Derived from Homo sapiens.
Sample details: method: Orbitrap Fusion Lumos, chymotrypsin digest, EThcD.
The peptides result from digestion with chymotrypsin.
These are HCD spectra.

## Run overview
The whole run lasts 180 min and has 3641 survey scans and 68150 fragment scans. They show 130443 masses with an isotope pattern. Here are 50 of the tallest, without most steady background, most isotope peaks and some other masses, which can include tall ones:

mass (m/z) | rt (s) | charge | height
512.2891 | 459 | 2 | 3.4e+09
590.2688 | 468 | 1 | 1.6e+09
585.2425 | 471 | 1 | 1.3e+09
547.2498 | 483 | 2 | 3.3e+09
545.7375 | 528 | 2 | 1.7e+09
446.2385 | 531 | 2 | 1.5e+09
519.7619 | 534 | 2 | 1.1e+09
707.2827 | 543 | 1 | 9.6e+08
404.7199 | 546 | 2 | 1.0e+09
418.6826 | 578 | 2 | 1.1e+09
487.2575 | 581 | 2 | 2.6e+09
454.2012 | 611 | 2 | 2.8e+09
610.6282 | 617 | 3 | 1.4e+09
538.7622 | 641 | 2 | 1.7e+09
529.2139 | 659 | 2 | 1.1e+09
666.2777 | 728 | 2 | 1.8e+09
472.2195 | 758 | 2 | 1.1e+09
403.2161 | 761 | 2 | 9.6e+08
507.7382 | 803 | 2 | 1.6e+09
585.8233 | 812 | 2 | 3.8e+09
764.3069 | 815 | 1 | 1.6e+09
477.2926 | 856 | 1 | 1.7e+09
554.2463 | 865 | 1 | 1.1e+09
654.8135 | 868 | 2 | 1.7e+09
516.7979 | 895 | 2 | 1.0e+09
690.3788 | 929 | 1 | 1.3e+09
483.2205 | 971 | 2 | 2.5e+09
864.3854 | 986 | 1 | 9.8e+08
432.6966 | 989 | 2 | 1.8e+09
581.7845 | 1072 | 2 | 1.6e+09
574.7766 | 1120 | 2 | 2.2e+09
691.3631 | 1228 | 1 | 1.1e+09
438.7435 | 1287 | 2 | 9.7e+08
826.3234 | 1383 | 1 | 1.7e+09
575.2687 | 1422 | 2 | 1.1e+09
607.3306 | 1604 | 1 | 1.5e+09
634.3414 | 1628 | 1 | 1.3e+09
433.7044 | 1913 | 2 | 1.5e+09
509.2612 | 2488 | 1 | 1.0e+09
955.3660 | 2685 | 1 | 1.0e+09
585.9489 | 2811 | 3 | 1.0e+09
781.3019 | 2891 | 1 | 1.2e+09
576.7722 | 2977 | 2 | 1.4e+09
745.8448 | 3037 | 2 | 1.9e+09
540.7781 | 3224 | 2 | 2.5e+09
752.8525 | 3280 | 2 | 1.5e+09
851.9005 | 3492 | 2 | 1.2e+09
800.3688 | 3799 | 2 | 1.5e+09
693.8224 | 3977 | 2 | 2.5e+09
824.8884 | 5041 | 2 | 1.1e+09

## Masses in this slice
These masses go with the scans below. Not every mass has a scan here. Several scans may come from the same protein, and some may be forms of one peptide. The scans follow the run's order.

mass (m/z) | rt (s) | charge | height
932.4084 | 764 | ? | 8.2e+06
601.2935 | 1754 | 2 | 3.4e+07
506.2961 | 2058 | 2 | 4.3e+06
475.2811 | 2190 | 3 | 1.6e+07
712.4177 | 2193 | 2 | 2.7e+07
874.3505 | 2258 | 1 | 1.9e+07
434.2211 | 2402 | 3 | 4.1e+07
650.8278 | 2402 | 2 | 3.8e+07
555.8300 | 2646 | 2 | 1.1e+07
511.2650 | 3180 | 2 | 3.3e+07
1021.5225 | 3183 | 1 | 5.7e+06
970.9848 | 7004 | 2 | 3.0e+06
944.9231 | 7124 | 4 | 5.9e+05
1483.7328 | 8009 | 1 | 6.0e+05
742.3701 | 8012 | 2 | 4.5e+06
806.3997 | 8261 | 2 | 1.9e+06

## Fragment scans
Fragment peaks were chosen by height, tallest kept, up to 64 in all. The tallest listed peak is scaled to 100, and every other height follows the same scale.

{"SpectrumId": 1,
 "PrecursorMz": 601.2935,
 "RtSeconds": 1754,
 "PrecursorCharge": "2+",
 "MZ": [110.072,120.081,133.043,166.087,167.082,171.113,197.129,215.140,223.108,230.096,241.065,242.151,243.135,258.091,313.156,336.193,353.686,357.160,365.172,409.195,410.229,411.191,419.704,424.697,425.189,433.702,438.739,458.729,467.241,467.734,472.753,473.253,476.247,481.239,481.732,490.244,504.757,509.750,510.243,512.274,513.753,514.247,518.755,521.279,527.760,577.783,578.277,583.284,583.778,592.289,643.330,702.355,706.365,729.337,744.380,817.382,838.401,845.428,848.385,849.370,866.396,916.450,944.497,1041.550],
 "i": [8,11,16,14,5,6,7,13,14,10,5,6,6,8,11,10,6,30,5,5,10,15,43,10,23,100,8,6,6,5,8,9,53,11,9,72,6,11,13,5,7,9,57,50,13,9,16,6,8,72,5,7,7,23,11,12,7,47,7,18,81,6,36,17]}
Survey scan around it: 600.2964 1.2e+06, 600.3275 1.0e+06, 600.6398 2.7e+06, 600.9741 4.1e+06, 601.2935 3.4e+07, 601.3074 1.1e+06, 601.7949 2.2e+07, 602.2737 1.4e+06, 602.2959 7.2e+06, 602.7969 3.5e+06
Likeliest peptide: C[Carbamidomethyl]PVTRDHLGF
Estimated probability: 0.99
Lower-ranked matches: -
Ion assignments: 110.07 imm H, 120.08 imm F, 133.04 a_1, 166.09 y_1, 171.11 int LG, 197.13 int PV, 223.11 y_2, 230.10 a_2, 258.09 b_2, 336.19 y_3, 357.16 b_3, 365.17 b_6^2, 409.20 int RDH, 424.70 b_7-H2O^2, 425.19 b_7-NH3^2, 433.70 b_7^2, 472.75 y_8^2, 473.25 y_4, 481.24 b_8-H2O^2, 481.73 b_8-NH3^2, 490.24 b_8^2, 509.75 b_9-H2O^2, 510.24 b_9-NH3^2, 512.27 y_9-H2O^2, 518.76 b_9^2, 521.28 y_9^2, 592.29 prec-H2O^2, 706.37 int PVTRDH, 729.34 b_6, 744.38 y_6, 838.40 a_7, 845.43 y_7, 848.39 b_7-H2O, 849.37 b_7-NH3, 866.40 b_7, 944.50 y_8, 1041.55 y_9

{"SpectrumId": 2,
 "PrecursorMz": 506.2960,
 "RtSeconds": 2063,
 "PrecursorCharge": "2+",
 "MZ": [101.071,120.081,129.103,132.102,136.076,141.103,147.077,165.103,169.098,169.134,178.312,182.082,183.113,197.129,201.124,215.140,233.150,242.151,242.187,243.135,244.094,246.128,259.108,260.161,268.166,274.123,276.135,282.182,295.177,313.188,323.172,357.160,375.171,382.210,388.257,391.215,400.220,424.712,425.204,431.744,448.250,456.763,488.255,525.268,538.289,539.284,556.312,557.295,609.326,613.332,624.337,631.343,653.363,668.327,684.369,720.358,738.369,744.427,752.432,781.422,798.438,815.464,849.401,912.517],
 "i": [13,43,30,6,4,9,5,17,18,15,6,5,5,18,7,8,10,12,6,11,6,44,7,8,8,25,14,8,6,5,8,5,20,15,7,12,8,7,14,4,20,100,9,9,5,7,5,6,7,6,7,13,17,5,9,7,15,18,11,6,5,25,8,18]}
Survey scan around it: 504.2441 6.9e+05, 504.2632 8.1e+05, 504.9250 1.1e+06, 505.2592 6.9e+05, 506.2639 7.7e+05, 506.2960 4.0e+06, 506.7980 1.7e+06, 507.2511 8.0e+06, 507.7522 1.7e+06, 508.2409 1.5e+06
Likeliest peptide: VPALNEKQL
Estimated probability: 0.99
Lower-ranked matches: -
Ion assignments: 101.07 imm Q, 132.10 y_1, 169.13 a_2, 197.13 b_2, 242.15 y_2-H2O, 243.14 y_2-NH3, 260.16 y_2, 268.17 b_3, 282.18 int PAL, 388.26 y_3, 431.74 b_8-H2O^2, 448.25 y_8-NH3^2, 456.76 y_8^2, 525.27 int PALNE, 613.33 y_5-H2O, 624.34 b_6, 631.34 y_5, 653.36 int PALNEK, 744.43 y_6, 752.43 b_7, 798.44 y_7-NH3, 815.46 y_7, 912.52 y_8

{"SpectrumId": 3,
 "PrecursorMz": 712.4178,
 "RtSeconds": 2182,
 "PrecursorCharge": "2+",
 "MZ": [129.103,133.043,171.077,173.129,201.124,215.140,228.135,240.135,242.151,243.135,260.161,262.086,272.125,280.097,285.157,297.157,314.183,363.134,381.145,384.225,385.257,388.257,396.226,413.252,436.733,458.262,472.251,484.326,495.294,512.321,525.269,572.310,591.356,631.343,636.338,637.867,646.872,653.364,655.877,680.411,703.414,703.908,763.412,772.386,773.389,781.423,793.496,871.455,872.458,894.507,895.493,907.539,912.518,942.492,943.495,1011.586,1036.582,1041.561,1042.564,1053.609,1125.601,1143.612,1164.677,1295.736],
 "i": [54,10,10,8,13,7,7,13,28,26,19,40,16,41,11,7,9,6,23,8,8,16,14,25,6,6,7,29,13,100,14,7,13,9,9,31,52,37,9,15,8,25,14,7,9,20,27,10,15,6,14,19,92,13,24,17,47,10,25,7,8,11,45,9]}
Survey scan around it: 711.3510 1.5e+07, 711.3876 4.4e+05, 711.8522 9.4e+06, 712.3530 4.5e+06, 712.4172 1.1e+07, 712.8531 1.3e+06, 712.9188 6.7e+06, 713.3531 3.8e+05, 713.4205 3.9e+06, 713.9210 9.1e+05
Against scan 2, the neutral mass is about 412.24 Da heavier. Shared peaks include scan 2's y_2, y_3, y_5 and y_8. Moved by the same mass: that scan's b_3 to 680.41 (b_7 here), b_6 to 1036.58 (b_10 here), b_7 to 1164.68 (b_11 here).
Likeliest peptide: KGQVVPALNEKQL
Estimated probability: 0.99
Lower-ranked matches: -
Ion assignments: 228.14 int QV, 242.15 y_2-H2O, 243.14 y_2-NH3, 260.16 y_2, 285.16 int GQV, 297.16 b_3-NH3, 314.18 b_3, 384.23 int GQVV, 385.26 a_4, 388.26 y_3, 396.23 b_4-NH3, 413.25 b_4, 484.33 a_5, 495.29 b_5-NH3, 512.32 b_5, 525.27 int PALNE, 631.34 y_5, 637.87 b_12-H2O^2, 646.87 b_12^2, 653.36 int PALNEK, 680.41 b_7, 703.41 prec-H2O^2, 703.91 prec-NH3^2, 793.50 b_8, 894.51 y_8-H2O, 895.49 y_8-NH3, 907.54 b_9, 912.52 y_8, 1011.59 y_9, 1036.58 b_10, 1164.68 b_11, 1295.74 y_12

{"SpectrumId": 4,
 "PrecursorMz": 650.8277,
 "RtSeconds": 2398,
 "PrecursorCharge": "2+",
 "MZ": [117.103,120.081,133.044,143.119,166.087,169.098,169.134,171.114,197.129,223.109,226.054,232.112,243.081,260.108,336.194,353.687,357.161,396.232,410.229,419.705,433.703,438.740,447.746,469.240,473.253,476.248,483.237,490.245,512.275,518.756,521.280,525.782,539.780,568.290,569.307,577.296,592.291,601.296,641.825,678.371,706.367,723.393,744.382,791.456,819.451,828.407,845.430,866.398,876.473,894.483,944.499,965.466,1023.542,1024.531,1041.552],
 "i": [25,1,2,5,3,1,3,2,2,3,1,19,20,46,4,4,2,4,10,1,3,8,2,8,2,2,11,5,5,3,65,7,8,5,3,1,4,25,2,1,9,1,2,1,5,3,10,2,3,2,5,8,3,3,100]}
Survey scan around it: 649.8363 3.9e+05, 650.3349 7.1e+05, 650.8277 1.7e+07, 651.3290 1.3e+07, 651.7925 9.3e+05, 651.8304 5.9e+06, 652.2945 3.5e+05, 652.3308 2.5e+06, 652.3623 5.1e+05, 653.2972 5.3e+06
Compared with scan 1, the neutral mass is about 99.07 Da heavier. Shared peaks include that scan's y_2, y_3, y_4, y_6, y_7, y_8, y_9 and y_9^2. Moved by the same mass, divided by the ion's charge: that scan's b_2 to 357.16 (b_3 here), b_6 to 828.41 (b_7 here), b_7 to 965.47 (b_8 here), b_7^2 to 483.24 (b_8^2 here), b_8^2 to 539.78 (b_9^2 here).
Likeliest peptide: VC[Carbamidomethyl]PVTRDHLGF
Estimated probability: 0.99
Lower-ranked matches: -
Ion assignments: 120.08 imm F, 133.04 imm C(cam), 143.12 int LG-CO, 166.09 y_1, 169.13 int PV-CO, 171.11 int LG, 197.13 int PV, 223.11 y_2, 232.11 a_2, 260.11 b_2, 336.19 y_3, 357.16 b_3, 473.25 y_4, 483.24 b_8^2, 512.28 y_9-H2O^2, 521.28 y_9^2, 539.78 b_9^2, 568.29 b_10^2, 569.31 int PVTRD, 592.29 y_10-H2O^2, 601.30 y_10^2, 641.83 prec-H2O^2, 706.37 int PVTRDH, 744.38 y_6, 828.41 b_7, 845.43 y_7, 944.50 y_8, 965.47 b_8, 1023.54 y_9-H2O, 1024.53 y_9-NH3, 1041.55 y_9

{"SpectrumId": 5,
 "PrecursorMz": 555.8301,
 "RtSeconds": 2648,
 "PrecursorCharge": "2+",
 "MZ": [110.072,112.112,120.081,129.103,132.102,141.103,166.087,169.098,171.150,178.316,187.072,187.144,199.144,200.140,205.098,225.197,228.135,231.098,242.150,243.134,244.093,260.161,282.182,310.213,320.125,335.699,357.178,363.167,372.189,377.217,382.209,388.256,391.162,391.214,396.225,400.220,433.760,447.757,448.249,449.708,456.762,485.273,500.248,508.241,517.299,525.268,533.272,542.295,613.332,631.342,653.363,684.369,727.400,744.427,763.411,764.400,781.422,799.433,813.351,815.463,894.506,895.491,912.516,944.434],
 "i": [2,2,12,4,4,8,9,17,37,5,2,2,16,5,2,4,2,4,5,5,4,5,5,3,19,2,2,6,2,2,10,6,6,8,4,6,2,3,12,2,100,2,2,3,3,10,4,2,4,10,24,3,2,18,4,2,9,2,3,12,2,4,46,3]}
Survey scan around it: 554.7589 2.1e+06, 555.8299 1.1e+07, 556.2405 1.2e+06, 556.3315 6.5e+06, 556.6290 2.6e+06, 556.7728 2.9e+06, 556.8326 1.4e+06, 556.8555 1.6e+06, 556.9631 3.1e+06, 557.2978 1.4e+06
Against scan 2, the neutral mass is about 99.07 Da heavier. Shared peaks include scan 2's y_1, y_2, y_3, y_5, y_6, y_7, y_8 and y_8^2.
Likeliest peptide: VVPALNEKQL
Estimated probability: 0.99
Lower-ranked matches: -
Ion assignments: 132.10 y_1, 141.10 int PA-CO, 169.10 int PA, 171.15 a_2, 199.14 b_2, 200.14 int LN-CO, 228.14 int LN, 242.15 y_2-H2O, 243.13 y_2-NH3, 244.09 int NE, 260.16 y_2, 282.18 int PAL, 357.18 int LNE, 372.19 int NEK, 388.26 y_3, 396.23 int PALN, 447.76 y_8-H2O^2, 448.25 y_8-NH3^2, 456.76 y_8^2, 485.27 int LNEK, 500.25 int NEKQ, 517.30 y_4, 525.27 int PALNE, 613.33 y_5-H2O, 631.34 y_5, 653.36 int PALNEK, 727.40 y_6-NH3, 744.43 y_6, 815.46 y_7, 894.51 y_8-H2O, 895.49 y_8-NH3, 912.52 y_8

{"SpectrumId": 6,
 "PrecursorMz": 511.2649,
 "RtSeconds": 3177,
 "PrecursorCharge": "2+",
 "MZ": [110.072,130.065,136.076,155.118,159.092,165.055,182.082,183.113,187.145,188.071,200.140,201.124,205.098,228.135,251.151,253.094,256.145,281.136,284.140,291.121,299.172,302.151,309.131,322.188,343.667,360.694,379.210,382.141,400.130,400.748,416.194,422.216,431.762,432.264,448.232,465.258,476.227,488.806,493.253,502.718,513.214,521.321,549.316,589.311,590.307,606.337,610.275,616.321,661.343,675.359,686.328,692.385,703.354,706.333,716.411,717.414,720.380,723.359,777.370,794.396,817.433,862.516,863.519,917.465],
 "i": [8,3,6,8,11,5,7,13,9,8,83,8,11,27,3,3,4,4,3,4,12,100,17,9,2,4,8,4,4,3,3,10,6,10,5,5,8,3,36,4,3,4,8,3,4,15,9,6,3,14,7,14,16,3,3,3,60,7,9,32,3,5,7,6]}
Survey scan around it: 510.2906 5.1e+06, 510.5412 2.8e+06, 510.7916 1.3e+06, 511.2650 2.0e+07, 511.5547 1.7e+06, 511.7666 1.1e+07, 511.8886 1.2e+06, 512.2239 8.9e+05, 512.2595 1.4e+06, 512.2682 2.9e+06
Likeliest peptide: NLALHGNPW
Estimated probability: 0.99
Lower-ranked matches: -
Ion assignments: 110.07 imm H, 159.09 imm W, 200.14 a_2, 205.10 y_1, 228.14 b_2, 251.15 int LH, 284.14 y_2-H2O, 299.17 b_3, 302.15 y_2, 309.13 int HGN, 322.19 int ALH, 360.69 b_7^2, 379.21 int ALHG, 416.19 y_3, 422.22 int LHGN, 521.32 a_5, 549.32 b_5, 589.31 b_6-NH3, 606.34 b_6, 610.28 y_5, 692.39 a_7, 703.35 b_7-NH3, 706.33 y_6-NH3, 720.38 b_7, 723.36 y_6, 777.37 y_7-NH3, 794.40 y_7, 817.43 b_8

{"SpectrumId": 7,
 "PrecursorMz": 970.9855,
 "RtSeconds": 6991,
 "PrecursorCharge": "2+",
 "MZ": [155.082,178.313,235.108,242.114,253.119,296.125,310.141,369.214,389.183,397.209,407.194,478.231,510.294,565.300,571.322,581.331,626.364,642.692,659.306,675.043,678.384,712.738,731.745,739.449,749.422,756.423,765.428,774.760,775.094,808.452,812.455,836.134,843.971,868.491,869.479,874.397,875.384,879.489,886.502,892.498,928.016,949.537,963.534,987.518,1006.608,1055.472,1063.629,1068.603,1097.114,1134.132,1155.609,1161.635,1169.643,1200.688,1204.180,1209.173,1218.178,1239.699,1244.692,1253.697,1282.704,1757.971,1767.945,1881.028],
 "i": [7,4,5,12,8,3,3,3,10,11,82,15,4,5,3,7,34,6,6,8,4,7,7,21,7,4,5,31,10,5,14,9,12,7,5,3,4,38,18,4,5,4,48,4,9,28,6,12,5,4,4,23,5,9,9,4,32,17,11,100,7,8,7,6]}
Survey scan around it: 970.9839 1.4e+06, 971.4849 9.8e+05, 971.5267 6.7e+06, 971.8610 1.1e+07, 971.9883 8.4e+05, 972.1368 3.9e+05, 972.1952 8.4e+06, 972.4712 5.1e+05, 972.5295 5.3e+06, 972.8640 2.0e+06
Likeliest peptide: SKNQLTTLPEGIFDTNY
Estimated probability: 0.90
Lower-ranked matches: -
Ion assignments: 296.13 y_2, 571.32 b_5, 868.49 b_8-H2O, 869.48 b_8-NH3, 886.50 b_8, 1055.47 y_9, 1282.70 b_12
Probably mixed in: RAVAIDLPGLGHSKEAAAPAPIGELAPGSF [z=3] - 253.12 y_2, 310.14 y_3, 407.19 y_4, 478.23 y_5, 626.36 b_6, 739.45 b_7, 987.52 y_10, 1006.61 b_10, 1063.63 b_11, 1155.61 y_12, 1200.69 b_12, 1757.97 b_18

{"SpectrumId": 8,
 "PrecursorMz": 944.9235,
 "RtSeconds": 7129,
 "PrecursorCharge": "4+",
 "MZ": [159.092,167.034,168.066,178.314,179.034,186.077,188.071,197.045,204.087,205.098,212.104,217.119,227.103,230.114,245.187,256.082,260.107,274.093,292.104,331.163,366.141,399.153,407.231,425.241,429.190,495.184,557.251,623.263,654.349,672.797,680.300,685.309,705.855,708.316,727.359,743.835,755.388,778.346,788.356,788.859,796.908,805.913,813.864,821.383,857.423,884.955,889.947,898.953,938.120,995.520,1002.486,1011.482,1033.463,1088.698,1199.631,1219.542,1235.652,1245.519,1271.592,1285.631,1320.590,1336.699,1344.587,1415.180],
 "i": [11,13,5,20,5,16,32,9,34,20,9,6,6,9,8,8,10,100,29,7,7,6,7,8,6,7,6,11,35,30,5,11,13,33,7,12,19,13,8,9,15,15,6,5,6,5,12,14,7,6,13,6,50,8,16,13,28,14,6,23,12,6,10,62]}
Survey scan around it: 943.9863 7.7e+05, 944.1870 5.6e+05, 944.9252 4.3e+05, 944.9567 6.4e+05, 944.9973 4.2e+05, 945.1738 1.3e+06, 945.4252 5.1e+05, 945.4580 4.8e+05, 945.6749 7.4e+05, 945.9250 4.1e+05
Likeliest peptide: not identified

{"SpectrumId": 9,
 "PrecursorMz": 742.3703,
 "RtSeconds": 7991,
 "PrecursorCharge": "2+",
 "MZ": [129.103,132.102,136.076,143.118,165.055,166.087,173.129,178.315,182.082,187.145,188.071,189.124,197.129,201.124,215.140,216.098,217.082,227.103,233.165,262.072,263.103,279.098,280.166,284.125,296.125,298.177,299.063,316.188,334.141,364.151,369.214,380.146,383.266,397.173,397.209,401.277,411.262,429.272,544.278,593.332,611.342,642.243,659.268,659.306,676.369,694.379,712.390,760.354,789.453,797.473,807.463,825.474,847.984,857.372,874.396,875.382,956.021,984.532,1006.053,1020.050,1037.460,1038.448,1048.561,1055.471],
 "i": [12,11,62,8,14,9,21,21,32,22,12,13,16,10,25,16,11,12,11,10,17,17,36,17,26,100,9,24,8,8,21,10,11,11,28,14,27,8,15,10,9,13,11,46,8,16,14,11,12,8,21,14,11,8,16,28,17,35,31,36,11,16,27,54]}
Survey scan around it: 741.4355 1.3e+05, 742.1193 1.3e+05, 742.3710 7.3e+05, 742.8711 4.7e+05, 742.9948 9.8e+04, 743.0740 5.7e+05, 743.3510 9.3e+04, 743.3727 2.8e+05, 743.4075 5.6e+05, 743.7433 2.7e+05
Against scan 7, this peptide measures about 457.23 Da lighter. Recurring here: that scan's y_2 and y_9. Moved by the same mass: that scan's b_8 to 429.27 (b_4 here), b_12 to 825.47 (b_8 here).
Likeliest peptide: LTTLPEGIFDTNY
Estimated probability: 0.99
Lower-ranked matches: -
Ion assignments: 136.08 imm Y, 182.08 y_1, 187.15 a_2, 197.13 b_2-H2O, 215.14 b_2, 216.10 int TN, 217.08 int DT, 227.10 int PE, 263.10 int FD, 279.10 y_2-NH3, 284.13 int PEG, 296.13 y_2, 298.18 b_3-H2O, 316.19 b_3, 364.15 int FDT, 380.15 y_3-NH3, 397.17 y_3, 397.21 int LPEG, 401.28 a_4, 411.26 b_4-H2O, 429.27 b_4, 544.28 int PEGIF, 642.24 y_5-NH3, 659.27 y_5, 659.31 int PEGIFD, 694.38 b_7-H2O, 712.39 b_7, 807.46 b_8-H2O, 825.47 b_8, 1037.46 y_9-H2O, 1038.45 y_9-NH3, 1055.47 y_9

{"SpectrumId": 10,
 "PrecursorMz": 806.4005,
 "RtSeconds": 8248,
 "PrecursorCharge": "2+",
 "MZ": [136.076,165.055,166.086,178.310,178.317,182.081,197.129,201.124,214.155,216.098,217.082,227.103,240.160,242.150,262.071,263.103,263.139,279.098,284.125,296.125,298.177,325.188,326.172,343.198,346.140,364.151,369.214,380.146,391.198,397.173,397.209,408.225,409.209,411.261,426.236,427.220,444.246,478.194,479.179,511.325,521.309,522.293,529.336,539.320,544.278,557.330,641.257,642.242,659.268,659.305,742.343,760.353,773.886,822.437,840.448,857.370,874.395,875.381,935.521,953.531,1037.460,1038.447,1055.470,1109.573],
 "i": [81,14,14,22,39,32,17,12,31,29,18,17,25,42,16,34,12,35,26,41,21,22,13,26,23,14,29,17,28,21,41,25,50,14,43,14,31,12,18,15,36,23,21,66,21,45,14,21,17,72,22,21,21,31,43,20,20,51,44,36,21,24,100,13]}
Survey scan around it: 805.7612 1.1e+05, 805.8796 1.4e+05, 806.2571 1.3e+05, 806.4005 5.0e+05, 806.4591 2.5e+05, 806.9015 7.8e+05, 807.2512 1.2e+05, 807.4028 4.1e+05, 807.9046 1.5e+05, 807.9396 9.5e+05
Compared with scan 9, the neutral mass is about 128.06 Da heavier. Shared peaks include scan 9's y_1, y_2, y_3, y_5 and y_9. Shifted by that mass: scan 9's b_2 to 343.20 (b_3 here), b_3 to 444.25 (b_4 here), b_4 to 557.33 (b_5 here), b_7 to 840.45 (b_8 here), b_8 to 953.53 (b_9 here).
Likeliest peptide: QLTTLPEGIFDTNY
Estimated probability: 0.99
Lower-ranked matches: -
Ion assignments: 136.08 imm Y, 182.08 y_1, 214.16 a_2, 216.10 int TN, 217.08 int DT, 227.10 int PE, 242.15 b_2, 263.10 int FD, 279.10 y_2-NH3, 284.13 int PEG, 296.13 y_2, 325.19 b_3-H2O, 326.17 b_3-NH3, 343.20 b_3, 346.14 int FDT-H2O, 364.15 int FDT, 380.15 y_3-NH3, 397.17 y_3, 397.21 int LPEG, 426.24 b_4-H2O, 427.22 b_4-NH3, 444.25 b_4, 478.19 int FDTN, 529.34 a_5, 539.32 b_5-H2O, 544.28 int PEGIF, 557.33 b_5, 641.26 y_5-H2O, 642.24 y_5-NH3, 659.27 y_5, 659.31 int PEGIFD, 822.44 b_8-H2O, 840.45 b_8, 935.52 b_9-H2O, 953.53 b_9, 1037.46 y_9-H2O, 1038.45 y_9-NH3, 1055.47 y_9

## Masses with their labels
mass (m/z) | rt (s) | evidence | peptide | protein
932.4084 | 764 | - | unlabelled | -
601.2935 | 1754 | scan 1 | C[Carbamidomethyl]PVTRDHLGF | CPN2
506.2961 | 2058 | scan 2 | VPALNEKQL | CPN2
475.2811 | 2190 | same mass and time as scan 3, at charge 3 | KGQVVPALNEKQL | CPN2
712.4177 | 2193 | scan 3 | KGQVVPALNEKQL | CPN2
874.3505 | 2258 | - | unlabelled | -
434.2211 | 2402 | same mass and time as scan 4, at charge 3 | VC[Carbamidomethyl]PVTRDHLGF | CPN2
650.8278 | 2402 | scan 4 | VC[Carbamidomethyl]PVTRDHLGF | CPN2
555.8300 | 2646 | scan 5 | VVPALNEKQL | CPN2
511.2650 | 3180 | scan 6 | NLALHGNPW | CPN2
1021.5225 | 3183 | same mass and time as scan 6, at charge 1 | NLALHGNPW | CPN2
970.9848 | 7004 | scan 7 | SKNQLTTLPEGIFDTNY | CPN2
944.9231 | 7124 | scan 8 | unlabelled | -
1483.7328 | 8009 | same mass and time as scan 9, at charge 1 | LTTLPEGIFDTNY | CPN2
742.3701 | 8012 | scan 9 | LTTLPEGIFDTNY | CPN2
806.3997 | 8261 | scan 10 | QLTTLPEGIFDTNY | CPN2

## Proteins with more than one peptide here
- Scans 1, 2, 3, 4, 5, 6, 7, 9 and 10: 9 peptides of Carboxypeptidase N subunit 2 (CPN2, P22792). These scans cover residues 369-385, 389-397 and 431-454 of its 545 residues.